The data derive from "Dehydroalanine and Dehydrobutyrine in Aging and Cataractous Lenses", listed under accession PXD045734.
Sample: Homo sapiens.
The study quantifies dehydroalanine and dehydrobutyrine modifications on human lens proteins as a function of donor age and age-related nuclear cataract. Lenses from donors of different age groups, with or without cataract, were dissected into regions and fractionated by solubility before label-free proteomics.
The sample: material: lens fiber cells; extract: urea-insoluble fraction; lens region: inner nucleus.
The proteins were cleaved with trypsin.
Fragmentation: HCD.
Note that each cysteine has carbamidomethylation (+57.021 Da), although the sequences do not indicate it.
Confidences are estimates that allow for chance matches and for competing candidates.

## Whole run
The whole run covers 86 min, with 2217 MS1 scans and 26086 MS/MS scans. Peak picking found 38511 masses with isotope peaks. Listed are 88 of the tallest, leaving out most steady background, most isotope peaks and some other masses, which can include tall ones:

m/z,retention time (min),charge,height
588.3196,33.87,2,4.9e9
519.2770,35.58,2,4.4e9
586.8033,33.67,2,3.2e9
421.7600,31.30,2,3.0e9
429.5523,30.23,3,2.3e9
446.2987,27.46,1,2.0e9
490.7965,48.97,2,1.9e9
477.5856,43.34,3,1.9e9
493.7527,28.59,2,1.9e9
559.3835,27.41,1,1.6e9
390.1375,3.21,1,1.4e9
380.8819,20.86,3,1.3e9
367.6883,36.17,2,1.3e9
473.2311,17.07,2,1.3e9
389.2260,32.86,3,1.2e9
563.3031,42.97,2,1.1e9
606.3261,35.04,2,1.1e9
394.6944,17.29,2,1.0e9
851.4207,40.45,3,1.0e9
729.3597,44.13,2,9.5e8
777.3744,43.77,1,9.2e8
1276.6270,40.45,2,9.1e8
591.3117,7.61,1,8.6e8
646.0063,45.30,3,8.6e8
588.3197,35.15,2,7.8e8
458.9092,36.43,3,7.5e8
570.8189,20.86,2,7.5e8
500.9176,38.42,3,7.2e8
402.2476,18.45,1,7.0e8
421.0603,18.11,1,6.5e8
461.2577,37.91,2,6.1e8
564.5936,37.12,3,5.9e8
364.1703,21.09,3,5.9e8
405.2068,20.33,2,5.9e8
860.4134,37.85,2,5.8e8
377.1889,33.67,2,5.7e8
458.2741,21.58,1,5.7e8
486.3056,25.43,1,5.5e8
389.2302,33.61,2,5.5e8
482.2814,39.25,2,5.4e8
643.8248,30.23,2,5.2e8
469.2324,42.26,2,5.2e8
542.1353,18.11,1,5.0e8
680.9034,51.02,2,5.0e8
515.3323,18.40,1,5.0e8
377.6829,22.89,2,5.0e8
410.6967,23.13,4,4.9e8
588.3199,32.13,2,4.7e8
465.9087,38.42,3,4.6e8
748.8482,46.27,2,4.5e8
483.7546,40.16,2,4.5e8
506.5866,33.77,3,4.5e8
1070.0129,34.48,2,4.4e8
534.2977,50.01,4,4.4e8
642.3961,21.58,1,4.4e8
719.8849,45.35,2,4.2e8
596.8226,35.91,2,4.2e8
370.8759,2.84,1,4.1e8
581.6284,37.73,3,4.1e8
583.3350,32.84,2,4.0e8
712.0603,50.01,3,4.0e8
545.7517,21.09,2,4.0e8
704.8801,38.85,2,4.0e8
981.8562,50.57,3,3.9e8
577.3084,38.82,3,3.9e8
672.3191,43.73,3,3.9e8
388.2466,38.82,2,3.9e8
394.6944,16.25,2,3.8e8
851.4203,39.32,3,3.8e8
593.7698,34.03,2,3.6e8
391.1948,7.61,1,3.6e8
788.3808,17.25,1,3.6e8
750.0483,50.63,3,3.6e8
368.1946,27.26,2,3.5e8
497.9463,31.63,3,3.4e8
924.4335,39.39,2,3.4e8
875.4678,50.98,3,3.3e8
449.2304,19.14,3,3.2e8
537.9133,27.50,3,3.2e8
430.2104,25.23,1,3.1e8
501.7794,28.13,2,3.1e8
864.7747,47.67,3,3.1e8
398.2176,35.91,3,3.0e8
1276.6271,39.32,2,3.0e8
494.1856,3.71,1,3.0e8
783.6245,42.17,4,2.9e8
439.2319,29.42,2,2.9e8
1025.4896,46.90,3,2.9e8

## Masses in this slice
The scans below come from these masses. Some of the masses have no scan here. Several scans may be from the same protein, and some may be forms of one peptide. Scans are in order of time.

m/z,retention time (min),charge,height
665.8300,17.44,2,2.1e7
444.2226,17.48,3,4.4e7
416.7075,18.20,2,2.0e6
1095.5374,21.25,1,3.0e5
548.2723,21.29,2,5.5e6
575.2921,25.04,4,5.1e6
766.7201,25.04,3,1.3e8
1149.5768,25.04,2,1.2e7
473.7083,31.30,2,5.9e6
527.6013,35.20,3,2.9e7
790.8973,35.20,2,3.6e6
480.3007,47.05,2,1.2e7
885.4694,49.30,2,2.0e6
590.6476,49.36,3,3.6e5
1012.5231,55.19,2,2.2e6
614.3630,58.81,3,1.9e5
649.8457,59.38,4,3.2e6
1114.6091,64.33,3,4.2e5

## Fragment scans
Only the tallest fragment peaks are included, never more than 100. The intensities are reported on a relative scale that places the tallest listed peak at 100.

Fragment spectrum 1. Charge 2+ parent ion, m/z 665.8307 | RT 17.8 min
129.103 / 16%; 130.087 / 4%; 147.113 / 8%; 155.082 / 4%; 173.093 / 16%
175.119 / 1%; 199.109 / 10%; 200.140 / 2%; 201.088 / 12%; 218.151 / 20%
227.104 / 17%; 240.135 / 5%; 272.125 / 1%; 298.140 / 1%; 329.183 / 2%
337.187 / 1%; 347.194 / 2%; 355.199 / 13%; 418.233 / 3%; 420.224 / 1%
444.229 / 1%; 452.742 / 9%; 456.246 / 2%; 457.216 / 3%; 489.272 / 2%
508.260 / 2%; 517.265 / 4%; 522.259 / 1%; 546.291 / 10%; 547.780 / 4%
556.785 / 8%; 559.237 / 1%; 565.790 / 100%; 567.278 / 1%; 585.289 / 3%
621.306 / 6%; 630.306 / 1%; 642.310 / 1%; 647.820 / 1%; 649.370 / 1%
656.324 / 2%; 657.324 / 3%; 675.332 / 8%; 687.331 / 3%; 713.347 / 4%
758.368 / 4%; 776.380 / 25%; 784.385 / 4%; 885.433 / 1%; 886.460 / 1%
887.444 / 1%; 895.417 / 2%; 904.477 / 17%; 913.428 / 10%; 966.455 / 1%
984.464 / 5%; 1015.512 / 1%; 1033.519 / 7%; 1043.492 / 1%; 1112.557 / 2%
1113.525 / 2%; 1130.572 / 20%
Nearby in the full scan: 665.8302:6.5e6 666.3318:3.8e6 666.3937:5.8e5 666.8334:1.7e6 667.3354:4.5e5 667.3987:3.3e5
Fragment annotation: y1 +K (147.113); y2 +A (218.151); y3 +E (347.194); y4 +A (418.233); y5 +A (489.272); y6 +G (546.291); y7 +E (675.332); y8 +T (776.380); y9 +K (904.477); y9^2+ (452.742); y10 +E (1033.519); y10^2+ (517.265); y11 +P (1130.572); y11^2+ (565.790); y12^2+ +E (630.306); b2 +AE (201.088); b3 +P (298.140); b6 +EKT (656.324); b9 +EGA (913.428); b9^2+ (457.216); b10 +A (984.464); y1-H2O (129.103); y1-NH3 (130.087); y2-H2O (200.140); y3-H2O (329.183); y8-H2O (758.368); y9-H2O (886.460); y9-NH3 (887.444); y9-NH3^2+ (444.229); y10-H2O (1015.512); y10-H2O^2+ (508.260); y11-H2O (1112.557); y11-H2O^2+ (556.785); y12-H2O^2+ (621.306); b9-H2O (895.417); b10-H2O (966.455); a2 (173.093); a9 (885.433); int EP-CO (199.109); int EP (227.104); int AAE (272.125); int PEK-H2O (337.187); int PEK (355.199); int PEKT (456.246); int PEKTE (585.289); int PEKTEG (642.310)
Suggested sequence: AEPEKTEGAAEAK (confidence 0.99)
From: Brain acid soluble protein 1 (BASP1, P80723)

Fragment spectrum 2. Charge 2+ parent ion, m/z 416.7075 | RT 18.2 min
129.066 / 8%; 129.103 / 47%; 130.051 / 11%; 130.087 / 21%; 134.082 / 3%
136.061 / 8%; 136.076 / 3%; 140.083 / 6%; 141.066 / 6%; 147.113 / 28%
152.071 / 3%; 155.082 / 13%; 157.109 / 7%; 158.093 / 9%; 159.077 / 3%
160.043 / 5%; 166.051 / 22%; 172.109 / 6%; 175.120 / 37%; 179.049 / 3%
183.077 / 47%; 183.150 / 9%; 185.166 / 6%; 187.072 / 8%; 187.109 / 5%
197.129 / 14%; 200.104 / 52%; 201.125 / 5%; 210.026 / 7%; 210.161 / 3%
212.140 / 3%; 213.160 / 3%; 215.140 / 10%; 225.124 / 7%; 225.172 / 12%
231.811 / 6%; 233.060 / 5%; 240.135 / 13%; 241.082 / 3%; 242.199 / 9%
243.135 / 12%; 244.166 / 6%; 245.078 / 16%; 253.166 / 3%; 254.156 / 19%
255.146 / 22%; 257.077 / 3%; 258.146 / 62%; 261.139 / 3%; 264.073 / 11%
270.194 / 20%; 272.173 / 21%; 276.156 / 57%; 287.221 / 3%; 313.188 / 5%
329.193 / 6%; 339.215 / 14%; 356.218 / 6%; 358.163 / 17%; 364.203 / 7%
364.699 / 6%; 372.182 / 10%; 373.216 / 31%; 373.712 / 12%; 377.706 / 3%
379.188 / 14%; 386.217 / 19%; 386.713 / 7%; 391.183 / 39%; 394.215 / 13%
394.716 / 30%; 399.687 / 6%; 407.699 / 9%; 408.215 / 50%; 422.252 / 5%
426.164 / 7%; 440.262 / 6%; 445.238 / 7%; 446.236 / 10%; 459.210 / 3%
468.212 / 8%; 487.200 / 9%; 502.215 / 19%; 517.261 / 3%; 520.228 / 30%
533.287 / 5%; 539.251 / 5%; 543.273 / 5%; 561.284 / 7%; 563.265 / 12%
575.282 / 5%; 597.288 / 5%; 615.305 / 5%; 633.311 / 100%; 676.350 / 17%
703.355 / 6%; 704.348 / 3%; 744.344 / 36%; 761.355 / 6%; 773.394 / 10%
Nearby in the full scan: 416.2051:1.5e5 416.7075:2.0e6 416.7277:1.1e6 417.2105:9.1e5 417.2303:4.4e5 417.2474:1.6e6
Fragment annotation: y1 +K (147.113); y2 +E (276.156); y3 +N(deam) (391.183); y4 +E (520.228); y5 +L (633.311); b2 +AQ (200.104); b3 +L (313.188); y1-H2O (129.103); y1-NH3 (130.087); y2-H2O (258.146); y4-H2O (502.215); y5-H2O (615.305); y6-NH3 (744.344); y6-H2O^2+ (372.182); b2-NH3 (183.077); b5-H2O (539.251); a2 (172.109); prec-H2O^2+ (407.699); int LEN(deam) (358.163)
Suggested sequence: AQLEN(deam)EK (confidence 0.99)
From: Radixin (RDX, P35241) (or a close relative)

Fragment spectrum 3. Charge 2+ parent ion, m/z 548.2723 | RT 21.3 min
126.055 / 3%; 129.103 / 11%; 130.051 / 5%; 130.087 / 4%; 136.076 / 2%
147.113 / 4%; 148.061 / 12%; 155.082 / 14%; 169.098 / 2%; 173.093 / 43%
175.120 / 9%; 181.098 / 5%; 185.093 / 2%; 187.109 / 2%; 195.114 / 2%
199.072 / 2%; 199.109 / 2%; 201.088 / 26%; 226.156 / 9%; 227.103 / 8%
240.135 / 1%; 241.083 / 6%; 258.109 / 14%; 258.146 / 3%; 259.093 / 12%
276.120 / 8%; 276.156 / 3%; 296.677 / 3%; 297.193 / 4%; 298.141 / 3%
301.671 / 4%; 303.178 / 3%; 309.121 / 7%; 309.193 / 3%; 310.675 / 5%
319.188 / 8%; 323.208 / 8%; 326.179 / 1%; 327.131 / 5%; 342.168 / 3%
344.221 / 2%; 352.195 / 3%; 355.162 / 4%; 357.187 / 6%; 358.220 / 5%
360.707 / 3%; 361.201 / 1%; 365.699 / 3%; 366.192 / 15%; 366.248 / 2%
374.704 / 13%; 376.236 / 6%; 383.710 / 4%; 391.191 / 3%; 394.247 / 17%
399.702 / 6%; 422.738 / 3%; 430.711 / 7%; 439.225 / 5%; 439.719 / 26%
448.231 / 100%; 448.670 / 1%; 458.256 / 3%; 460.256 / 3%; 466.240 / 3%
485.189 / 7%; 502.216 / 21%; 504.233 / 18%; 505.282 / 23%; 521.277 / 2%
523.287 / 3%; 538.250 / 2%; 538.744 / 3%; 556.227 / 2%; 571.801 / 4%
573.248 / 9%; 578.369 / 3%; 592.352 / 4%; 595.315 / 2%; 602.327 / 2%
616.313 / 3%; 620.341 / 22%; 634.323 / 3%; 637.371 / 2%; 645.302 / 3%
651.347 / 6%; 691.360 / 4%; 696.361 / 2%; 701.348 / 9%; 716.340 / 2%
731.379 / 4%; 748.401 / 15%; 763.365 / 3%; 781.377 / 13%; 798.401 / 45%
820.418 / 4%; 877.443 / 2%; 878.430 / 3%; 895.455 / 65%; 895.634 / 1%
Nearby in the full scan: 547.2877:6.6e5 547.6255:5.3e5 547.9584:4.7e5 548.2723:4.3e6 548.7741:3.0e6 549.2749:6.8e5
Fragment annotation: y1 +E (148.061); y2 +Q (276.120); y4 +PE (502.216); y5 +A (573.248); y6 +K (701.348); y7 +P (798.401); y7^2+ (399.702); y8 +P (895.455); y8^2+ (448.231); b2 +AE (201.088); b3 +P (298.141); b5 +PK (523.287); b8 +APE (820.418); y1-H2O (130.051); y2-H2O (258.109); y2-NH3 (259.093); y4-NH3 (485.189); y5-NH3 (556.227); y7-NH3 (781.377); y7-NH3^2+ (391.191); y8-H2O (877.443); y8-NH3 (878.430); y8-H2O^2+ (439.225); y8-NH3^2+ (439.719); b5-H2O (505.282); a2 (173.093); int AP (169.098); int PP (195.114); int EP-CO (199.109); int PK (226.156); int EP (227.103); int PKA (297.193); int PPK (323.208); int PEQ (355.162); int PPKA (394.247); int PPKAPE (620.341); int PKAPEQ (651.347)
Suggested sequence: AEPPKAPEQE (confidence 0.99)
From: Brain acid soluble protein 1 (BASP1, P80723)

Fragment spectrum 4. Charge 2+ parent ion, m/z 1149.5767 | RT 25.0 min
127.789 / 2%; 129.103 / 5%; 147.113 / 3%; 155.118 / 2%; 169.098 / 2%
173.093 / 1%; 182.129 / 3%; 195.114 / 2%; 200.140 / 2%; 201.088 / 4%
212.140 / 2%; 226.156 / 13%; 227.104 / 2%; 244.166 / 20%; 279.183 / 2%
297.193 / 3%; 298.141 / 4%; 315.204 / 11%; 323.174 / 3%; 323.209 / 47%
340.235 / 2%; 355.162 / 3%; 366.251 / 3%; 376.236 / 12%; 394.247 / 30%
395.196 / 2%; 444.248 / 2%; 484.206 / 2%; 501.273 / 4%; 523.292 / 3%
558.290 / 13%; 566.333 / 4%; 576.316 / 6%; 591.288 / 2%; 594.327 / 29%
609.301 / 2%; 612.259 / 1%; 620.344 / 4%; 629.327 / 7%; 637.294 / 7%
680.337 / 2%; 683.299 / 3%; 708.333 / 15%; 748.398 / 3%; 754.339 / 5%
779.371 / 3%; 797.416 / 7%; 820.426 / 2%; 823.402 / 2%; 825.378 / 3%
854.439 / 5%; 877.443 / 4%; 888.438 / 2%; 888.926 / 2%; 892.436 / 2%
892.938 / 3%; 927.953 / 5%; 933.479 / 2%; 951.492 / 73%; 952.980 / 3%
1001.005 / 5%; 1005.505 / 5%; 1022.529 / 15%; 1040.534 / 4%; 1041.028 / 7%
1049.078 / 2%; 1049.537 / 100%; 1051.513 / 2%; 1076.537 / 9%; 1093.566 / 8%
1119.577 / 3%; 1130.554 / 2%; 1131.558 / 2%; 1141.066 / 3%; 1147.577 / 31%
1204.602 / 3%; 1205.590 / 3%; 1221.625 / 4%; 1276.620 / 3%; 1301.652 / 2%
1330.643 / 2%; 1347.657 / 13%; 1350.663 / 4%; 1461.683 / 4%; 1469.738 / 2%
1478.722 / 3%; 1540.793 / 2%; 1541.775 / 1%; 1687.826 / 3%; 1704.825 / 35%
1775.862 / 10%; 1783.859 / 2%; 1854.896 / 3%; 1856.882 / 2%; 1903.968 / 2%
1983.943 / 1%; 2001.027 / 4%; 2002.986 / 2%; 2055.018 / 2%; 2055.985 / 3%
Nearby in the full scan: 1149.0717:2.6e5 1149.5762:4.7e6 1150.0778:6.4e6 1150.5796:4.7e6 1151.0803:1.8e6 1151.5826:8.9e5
Against scan 3, this peptide measures about 1202.61 Da heavier. Recurring here: that scan's b2, b3, b5 and b8. Moved by the same mass: that scan's y1 to 1350.663 (y15 here), y2 to 1478.722 (y16 here), y4 to 1704.825 (y18 here), y5 to 1775.862 (y19 here), y6 to 1903.968 (y20 here).
Fragment annotation: y1 +K (147.113); y2 +P (244.166); y3 +A (315.204); y4 +E (444.248); y5 +G (501.273); y6 +G (558.290); y7 +A (629.327); y9 +PA (797.416); y10 +G (854.439); y11 +P (951.492); y12 +A (1022.529); y13 +A (1093.566); y14 +Q (1221.625); y15 +E (1350.663); y16 +Q (1478.722); y18 +PE (1704.825); y19 +A (1775.862); y19^2+ (888.438); y20 +K (1903.968); y21 +P (2001.027); y21^2+ (1001.005); y22^2+ +P (1049.537); b2 +AE (201.088); b3 +P (298.141); b4 +P (395.196); b5 +K (523.292); b6 +A (594.327); b8 +PE (820.426); b11 +QEQ (1205.590); b12 +A (1276.620); b13 +A (1347.657); b20 (1854.896); b20^2+ (927.953); b21 +E (1983.943); y1-H2O (129.103); y2-H2O (226.156); y3-H2O (297.193); y11-H2O (933.479); y12-NH3 (1005.505); y14-NH3 (1204.602); y22-H2O^2+ (1040.534); y22-NH3^2+ (1041.028); b6-H2O (576.316); b13-NH3 (1330.643); a2 (173.093); a6 (566.333); prec-NH3^2+ (1141.066); int AP (169.098); int PP (195.114); int KA (200.140); int EP (227.104); int APGP (323.174); int PPK (323.209); int PEQ (355.162); int PPKA (394.247); int PEQE (484.206); int PPKAPE (620.344); int PEQEQA (683.299)
Suggested sequence: AEPPKAPEQEQAAPGPAAGGEAPK (confidence 0.99)
From: Brain acid soluble protein 1 (BASP1, P80723)

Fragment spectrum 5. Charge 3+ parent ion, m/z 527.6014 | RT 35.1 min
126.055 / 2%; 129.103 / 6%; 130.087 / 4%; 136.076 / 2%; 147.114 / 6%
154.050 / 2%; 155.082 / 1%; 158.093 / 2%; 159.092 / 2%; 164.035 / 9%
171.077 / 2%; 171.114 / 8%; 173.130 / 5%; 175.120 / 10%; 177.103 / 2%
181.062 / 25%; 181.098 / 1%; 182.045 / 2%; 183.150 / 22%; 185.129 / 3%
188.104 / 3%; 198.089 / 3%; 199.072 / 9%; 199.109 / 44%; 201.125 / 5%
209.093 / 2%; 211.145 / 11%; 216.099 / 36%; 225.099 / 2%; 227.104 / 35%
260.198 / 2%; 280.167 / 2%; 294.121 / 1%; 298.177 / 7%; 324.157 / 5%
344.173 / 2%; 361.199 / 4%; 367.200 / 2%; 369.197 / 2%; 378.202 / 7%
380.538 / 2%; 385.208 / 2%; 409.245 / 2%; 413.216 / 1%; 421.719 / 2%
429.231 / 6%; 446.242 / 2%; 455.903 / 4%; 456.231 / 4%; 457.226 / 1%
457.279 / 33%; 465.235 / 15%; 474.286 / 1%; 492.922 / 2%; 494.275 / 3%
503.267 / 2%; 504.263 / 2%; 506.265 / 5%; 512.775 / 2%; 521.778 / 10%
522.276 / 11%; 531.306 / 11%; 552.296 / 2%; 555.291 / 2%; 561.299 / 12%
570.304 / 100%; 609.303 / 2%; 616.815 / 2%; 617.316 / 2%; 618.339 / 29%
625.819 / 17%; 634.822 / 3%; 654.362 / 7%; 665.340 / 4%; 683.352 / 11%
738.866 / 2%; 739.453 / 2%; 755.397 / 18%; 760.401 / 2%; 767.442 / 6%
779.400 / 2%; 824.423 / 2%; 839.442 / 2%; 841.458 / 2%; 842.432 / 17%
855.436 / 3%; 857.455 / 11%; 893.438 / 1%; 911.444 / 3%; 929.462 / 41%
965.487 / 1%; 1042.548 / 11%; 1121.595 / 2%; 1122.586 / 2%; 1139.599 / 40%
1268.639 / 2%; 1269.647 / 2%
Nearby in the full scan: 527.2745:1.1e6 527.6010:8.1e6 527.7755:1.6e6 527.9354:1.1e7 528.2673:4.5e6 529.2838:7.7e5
Fragment annotation: y1 +R (175.120); y2 +W (361.199); y3 +L (474.286); y4 +G (531.306); y5 +S (618.339); y6 +H (755.397); y6^2+ (378.202); y7 +S (842.432); y7^2+ (421.719); y8 +S (929.462); y8^2+ (465.235); y9 +L (1042.548); y9^2+ (521.778); y10 +P (1139.599); y10^2+ (570.304); y11 +E (1268.639); y11^2+ (634.822); y12^2+ +P (683.352); y12^3+ (455.903); b2 +SQ (216.099); y1-NH3 (158.093); y2-NH3 (344.173); y6-H2O^2+ (369.197); y7-H2O (824.423); y8-H2O (911.444); y8-H2O^2+ (456.231); y9-H2O^2+ (512.775); y10-H2O (1121.595); y10-H2O^2+ (561.299); y11-H2O^2+ (625.819); y13-NH3^2+ (738.866); b2-H2O (198.089); b2-NH3 (199.072); a2 (188.104); int GL (171.114); int LS-CO (173.130); int PL-CO (183.150); int PE-CO (199.109); int LS (201.125); int PE-H2O (209.093); int PL (211.145); int SH (225.099); int PE (227.104); int PLS-H2O (280.167); int PLS (298.177); int PEP (324.157); int PLSS (385.208); int PLSSHS (609.303); imm W (159.092); y9^2+ isotope (522.276); y11 isotope (1269.647)
Suggested sequence: SQPEPLSSHSGLWR (confidence 0.99)
From: Transmembrane protein 114 (TMEM114, B3SHH9)

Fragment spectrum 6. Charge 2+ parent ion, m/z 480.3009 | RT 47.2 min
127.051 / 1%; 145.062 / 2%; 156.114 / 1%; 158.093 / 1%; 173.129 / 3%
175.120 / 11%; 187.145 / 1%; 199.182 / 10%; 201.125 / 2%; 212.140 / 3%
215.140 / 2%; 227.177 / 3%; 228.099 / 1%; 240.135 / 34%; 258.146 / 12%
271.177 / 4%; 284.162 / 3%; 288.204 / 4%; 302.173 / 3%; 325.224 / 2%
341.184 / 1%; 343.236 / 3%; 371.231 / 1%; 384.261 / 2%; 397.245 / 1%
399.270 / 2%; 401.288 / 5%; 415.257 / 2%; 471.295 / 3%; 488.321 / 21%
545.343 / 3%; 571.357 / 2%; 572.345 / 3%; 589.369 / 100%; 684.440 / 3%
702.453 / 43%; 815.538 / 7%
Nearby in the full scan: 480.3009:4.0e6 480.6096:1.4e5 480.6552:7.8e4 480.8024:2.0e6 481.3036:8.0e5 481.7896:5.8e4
Fragment annotation: y1 +R (175.120); y2 +L (288.204); y3 +L (401.288); y4 +S (488.321); y5 +T (589.369); y6 +I (702.453); y7 +L (815.538); b2 +GS (145.062); b3 +L (258.146); b4 +I (371.231); y1-NH3 (158.093); y2-NH3 (271.177); y3-NH3 (384.261); y5-H2O (571.357); y5-NH3 (572.345); y6-H2O (684.440); y7-H2O^2+ (399.270); b2-H2O (127.051); b3-H2O (240.135); a4 (343.236); prec-H2O^2+ (471.295); int SL-CO (173.129); int IT-CO (187.145); int LI-CO (199.182); int SL (201.125); int IT (215.140); int LI (227.177); int ITS-H2O (284.162); int ITS (302.173); int SLIT (415.257)
Suggested sequence: GSLITSLLR (confidence 0.99)
From: Quinone oxidoreductase PIG3 (TP53I3, Q53FA7)

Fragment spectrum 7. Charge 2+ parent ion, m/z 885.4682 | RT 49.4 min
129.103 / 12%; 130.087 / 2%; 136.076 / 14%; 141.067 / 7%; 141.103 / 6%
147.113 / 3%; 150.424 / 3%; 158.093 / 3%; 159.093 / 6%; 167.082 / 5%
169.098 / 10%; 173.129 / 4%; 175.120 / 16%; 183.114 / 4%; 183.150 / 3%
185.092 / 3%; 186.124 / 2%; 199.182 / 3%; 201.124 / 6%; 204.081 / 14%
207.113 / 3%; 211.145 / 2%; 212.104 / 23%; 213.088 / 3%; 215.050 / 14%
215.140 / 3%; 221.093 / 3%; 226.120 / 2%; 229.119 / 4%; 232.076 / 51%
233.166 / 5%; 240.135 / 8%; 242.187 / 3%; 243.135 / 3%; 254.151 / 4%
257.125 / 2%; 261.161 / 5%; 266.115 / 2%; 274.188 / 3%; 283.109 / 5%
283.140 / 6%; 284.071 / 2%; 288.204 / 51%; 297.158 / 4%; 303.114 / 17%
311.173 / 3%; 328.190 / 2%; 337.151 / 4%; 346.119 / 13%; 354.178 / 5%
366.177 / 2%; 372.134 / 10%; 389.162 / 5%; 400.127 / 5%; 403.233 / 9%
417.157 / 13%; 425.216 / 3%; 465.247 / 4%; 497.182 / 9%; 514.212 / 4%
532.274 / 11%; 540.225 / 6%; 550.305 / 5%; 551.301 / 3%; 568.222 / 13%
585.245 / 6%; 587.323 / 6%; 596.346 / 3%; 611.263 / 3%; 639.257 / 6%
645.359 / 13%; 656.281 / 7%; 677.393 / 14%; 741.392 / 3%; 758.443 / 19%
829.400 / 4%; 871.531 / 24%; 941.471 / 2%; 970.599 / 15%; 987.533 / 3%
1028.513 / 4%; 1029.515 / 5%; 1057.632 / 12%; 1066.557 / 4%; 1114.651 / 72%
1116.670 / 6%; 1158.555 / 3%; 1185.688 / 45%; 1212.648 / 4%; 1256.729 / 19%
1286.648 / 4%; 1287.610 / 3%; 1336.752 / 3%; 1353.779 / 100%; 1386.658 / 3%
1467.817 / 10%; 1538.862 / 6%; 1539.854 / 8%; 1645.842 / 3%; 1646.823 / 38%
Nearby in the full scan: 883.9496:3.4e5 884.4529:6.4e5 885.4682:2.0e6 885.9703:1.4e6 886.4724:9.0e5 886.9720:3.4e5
Fragment annotation: y1 +R (175.120); y2 +L (288.204); y3 +N(deam) (403.233); y4 +E (532.274); y5 +L (645.359); y6 +L (758.443); y7 +I (871.531); y8 +V (970.599); y9 +S (1057.632); y10 +G (1114.651); y11 +A (1185.688); y12 +A (1256.729); y13 +P (1353.779); y13^2+ (677.393); y14 +N (1467.817); y15 +A (1538.862); b2 +AC (232.076); b3 +A (303.114); b4 +N (417.157); b5 +P (514.212); b6 +A (585.245); b7 +A (656.281); y1-NH3 (158.093); y13-NH3 (1336.752); b4-NH3 (400.127); b5-NH3 (497.182); b6-NH3 (568.222); b7-NH3 (639.257); a2 (204.081); a4 (389.162); int PA-CO (141.103); int PA (169.098); int N(deam)L-CO (201.124); int NP (212.104); int LE-CO (215.140); int N(deam)L (229.119); int PAA (240.135); int LE (243.135); int ANP (283.140); int PAAG (297.158); int CAN (346.119); int ANPA (354.178); y15 isotope (1539.854)
Suggested sequence: ACANPAAGSVILLEN(deam)LR (confidence 0.99)
From: Phosphoglycerate kinase 1 (PGK1, P00558)

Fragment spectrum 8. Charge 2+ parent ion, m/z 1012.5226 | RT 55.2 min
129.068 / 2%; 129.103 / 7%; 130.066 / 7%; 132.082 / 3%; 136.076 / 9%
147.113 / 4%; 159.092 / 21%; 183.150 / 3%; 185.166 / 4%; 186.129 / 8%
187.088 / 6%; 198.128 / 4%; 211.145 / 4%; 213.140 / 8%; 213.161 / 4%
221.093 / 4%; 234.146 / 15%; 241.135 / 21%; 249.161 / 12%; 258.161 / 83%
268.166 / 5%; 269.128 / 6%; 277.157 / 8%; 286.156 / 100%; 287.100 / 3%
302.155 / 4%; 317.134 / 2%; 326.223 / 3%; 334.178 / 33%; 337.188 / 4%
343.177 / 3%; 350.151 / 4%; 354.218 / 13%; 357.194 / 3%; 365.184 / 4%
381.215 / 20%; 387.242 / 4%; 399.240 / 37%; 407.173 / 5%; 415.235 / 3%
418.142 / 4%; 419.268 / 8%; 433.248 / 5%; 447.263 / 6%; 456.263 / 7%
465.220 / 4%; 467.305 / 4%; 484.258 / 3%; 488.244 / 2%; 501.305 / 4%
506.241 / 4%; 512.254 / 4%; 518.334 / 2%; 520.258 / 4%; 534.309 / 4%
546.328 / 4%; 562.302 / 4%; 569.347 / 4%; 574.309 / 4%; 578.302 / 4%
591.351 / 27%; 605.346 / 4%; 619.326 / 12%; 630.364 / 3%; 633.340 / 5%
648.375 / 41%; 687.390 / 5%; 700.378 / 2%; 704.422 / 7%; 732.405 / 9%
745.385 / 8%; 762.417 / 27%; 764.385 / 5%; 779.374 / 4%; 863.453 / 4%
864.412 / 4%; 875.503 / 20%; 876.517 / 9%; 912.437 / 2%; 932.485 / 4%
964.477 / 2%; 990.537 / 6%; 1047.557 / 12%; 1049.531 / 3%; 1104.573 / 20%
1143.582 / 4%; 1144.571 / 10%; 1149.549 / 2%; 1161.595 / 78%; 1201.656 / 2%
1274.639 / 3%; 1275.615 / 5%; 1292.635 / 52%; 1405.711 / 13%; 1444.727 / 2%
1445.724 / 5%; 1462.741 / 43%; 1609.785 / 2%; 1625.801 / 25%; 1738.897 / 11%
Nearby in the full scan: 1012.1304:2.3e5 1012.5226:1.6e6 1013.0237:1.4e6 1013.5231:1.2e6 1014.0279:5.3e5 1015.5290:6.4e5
Fragment annotation: y1 +K (147.113); y2 +S (234.146); y3 +F (381.215); y5 +PL (591.351); y6 +G (648.375); y7 +N (762.417); y8 +I (875.503); y9 +D (990.537); y10 +G (1047.557); y11 +G (1104.573); y12 +G (1161.595); y13 +M (1292.635); y14 +L (1405.711); y15 +G (1462.741); y16 +Y (1625.801); y17 +L (1738.897); b2 +WV (286.156); b3 +L (399.240); b4 +Y (562.302); b5 +G (619.326); b6 +L (732.405); b7 +M (863.453); b11 (1149.549); y1-H2O (129.103); y6-H2O (630.364); y7-NH3 (745.385); y12-H2O (1143.582); y12-NH3 (1144.571); y13-NH3 (1275.615); y15-H2O (1444.727); y15-NH3 (1445.724); a2 (258.161); a4 (534.309); int PL-CO (183.150); int VL-CO (185.166); int PL (211.145); int VL (213.161); int YG (221.093); int LY-CO (249.161); int GPL (268.166); int LY (277.157); int GGGD (287.100); int GLM (302.155); int LYG (334.178); int GPLF (415.235); int VLYG (433.248); int LYGL (447.263); int YGLM (465.220); imm Y (136.076); imm W (159.092)
Suggested sequence: WVLYGLMGGGDINGPLFSK (confidence 0.99)
From: Quinone oxidoreductase PIG3 (TP53I3, Q53FA7)

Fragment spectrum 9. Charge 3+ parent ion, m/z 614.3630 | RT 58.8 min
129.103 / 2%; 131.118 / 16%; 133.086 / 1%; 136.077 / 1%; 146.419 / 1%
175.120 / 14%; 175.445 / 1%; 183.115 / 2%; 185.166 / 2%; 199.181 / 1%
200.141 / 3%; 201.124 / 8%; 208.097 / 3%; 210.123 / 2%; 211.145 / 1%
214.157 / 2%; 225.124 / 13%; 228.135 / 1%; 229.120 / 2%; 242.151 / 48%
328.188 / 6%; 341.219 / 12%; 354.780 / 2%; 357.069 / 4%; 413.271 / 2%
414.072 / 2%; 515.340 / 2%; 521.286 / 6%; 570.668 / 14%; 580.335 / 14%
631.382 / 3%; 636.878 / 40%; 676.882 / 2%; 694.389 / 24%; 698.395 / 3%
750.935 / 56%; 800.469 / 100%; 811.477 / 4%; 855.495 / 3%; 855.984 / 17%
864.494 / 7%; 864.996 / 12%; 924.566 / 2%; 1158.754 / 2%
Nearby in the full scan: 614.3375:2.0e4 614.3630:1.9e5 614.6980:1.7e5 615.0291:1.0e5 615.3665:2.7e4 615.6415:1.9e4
Fragment annotation: y1 +R (175.120); y4 +AIR (515.340); y10^2+ (580.335); y11^2+ +I (636.878); y12^2+ +D (694.389); y13^2+ +I (750.935); y14^2+ +V (800.469); y15^2+ +Q (864.494); b2 +IQ (242.151); b3 +V (341.219); y6-NH3 (698.395); y7-NH3 (811.477); y8-NH3 (924.566); y15-H2O^2+ (855.495); y15-NH3^2+ (855.984); b2-NH3 (225.124); a2 (214.157); int IS-H2O (183.115); int QV-CO (200.141); int IS (201.124); int QV (228.135); int ID (229.120); int VID (328.188); y15^2+ isotope (864.996)
Suggested sequence: IQVIDISMILAEAIRR (confidence 0.99)
From: Ribose-phosphate pyrophosphokinase 1 (PRPS1, P60891) (or a close relative)

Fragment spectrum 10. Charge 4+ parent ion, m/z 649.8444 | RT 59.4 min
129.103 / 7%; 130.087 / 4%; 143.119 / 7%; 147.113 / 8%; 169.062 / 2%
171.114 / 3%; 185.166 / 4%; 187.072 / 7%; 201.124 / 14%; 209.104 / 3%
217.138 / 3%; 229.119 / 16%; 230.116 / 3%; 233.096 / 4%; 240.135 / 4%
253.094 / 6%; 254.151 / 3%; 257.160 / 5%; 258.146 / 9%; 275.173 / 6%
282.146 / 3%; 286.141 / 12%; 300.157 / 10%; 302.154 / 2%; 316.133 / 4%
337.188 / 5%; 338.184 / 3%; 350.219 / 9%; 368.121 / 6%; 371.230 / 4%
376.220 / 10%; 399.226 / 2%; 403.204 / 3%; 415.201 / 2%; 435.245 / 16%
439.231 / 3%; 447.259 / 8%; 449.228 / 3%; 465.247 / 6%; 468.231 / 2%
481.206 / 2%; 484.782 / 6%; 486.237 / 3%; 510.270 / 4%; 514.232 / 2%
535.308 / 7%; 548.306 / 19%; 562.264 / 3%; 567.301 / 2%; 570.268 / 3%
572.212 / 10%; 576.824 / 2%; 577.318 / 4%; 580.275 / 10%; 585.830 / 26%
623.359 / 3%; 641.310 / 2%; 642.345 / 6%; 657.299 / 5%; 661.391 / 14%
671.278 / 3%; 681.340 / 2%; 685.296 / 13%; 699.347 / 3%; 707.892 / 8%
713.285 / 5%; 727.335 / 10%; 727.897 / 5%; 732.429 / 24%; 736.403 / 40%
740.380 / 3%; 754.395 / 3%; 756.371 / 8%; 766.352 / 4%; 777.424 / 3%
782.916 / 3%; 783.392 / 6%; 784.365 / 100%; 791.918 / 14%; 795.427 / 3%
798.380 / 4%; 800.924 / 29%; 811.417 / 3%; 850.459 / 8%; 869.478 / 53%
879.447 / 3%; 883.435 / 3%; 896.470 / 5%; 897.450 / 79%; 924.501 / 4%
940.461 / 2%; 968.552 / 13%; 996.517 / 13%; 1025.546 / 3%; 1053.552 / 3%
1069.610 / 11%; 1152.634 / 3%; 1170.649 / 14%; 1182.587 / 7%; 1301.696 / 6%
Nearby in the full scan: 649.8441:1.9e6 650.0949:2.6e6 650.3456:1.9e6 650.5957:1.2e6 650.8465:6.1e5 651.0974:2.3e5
Fragment annotation: none
Suggested sequence: no reliable match
Part of the spectrum fits: VIHDNFGIVEGLMTTVHAITATQK/4 at m/z 649.60, with y1 (147.113); y2 (275.173); b3 (350.219); y3 (376.220); y4 (447.259); b4 (465.247); y5 (548.306); y6 (661.391); y7 (732.429); y8 (869.478); y9 (968.552); y11 (1170.649); y12 (1301.696)

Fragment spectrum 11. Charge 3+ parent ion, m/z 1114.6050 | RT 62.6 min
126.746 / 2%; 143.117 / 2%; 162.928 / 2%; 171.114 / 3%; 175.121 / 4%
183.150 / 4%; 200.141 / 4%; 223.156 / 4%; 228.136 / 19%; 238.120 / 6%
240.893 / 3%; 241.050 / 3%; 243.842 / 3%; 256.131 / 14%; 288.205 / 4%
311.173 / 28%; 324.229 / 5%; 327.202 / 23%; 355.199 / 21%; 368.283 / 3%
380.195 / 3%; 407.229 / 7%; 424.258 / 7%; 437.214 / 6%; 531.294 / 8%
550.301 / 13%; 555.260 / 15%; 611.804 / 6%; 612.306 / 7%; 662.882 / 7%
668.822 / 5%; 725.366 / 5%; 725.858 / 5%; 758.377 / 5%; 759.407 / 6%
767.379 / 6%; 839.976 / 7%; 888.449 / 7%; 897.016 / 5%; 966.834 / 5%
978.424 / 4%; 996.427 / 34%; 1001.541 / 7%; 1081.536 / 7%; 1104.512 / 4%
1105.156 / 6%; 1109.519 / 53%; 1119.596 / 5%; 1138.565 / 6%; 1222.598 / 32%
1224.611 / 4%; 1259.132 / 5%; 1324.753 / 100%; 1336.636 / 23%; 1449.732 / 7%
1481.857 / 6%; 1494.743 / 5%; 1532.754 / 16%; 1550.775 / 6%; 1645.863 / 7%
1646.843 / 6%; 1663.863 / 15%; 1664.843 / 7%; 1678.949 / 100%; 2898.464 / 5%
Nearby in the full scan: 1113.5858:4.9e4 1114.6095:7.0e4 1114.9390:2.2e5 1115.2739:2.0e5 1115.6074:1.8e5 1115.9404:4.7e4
Fragment annotation: y1 +R (175.121); y2 +L (288.205); y4 +EN (531.294); y6 +LD (759.407); y7 +E (888.449); y8 +L (1001.541); y11 +PIL (1324.753); y11^2+ (662.882); y15 (1678.949); y15^2+ (839.976); b3 +HLE (380.195); b4 +G (437.214); b5 +I (550.301); b9 (996.427); b10 +I (1109.519); b10^2+ (555.260); b11 +I (1222.598); b11^2+ (611.804); b12 +N (1336.636); b12^2+ (668.822); b13 +I (1449.732); b13^2+ (725.366); b14 +T (1550.775); b15 +L (1663.863); b9-H2O (978.424); b14-H2O (1532.754); b14-NH3^2+ (767.379); b15-H2O (1645.863); b15-NH3 (1646.843); a2 (223.156); int GI-CO (143.117); int GI (171.114); int IN-CO (200.141); int IN (228.136); int PTG-H2O (238.120); int PTG (256.131); int PIL (324.229); int PTGV (355.199); b11^2+ isotope (612.306)
Suggested sequence: HLEGISDEDIINITLPTGVPILLELDENLR (confidence 0.99)
From: Bisphosphoglycerate mutase (BPGM, P07738)

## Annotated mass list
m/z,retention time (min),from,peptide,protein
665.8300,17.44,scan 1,AEPEKTEGAAEAK,BASP1
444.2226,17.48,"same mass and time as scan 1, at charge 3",AEPEKTEGAAEAK,BASP1
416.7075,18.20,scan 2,AQLEN(deam)EK,RDX (or a close relative)
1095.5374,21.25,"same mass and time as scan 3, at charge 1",AEPPKAPEQE,BASP1
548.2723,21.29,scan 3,AEPPKAPEQE,BASP1
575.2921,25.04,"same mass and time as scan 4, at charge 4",AEPPKAPEQEQAAPGPAAGGEAPK,BASP1
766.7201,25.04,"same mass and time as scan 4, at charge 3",AEPPKAPEQEQAAPGPAAGGEAPK,BASP1
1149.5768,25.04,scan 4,AEPPKAPEQEQAAPGPAAGGEAPK,BASP1
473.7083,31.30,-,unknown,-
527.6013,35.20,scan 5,SQPEPLSSHSGLWR,TMEM114
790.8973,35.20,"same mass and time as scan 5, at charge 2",SQPEPLSSHSGLWR,TMEM114
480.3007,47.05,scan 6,GSLITSLLR,TP53I3
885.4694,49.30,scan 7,ACANPAAGSVILLEN(deam)LR,PGK1
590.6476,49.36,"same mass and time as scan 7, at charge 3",ACANPAAGSVILLEN(deam)LR,PGK1
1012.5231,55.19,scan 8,WVLYGLMGGGDINGPLFSK,TP53I3
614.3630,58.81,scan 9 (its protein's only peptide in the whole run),IQVIDISMILAEAIRR,PRPS1 (or a close relative) (rests on one peptide)
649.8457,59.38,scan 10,unknown,-
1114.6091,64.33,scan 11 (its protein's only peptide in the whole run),HLEGISDEDIINITLPTGVPILLELDENLR,BPGM (rests on one peptide)

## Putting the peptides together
- Scans 1, 3 and 4: 3 peptides of Brain acid soluble protein 1 (BASP1, P80723). These scans cover residues 85-121 of its 227 residues.
- Scans 6 and 8: 2 peptides of Quinone oxidoreductase PIG3 (TP53I3, Q53FA7). These scans cover residues 235-253 and 259-267 of its 332 residues.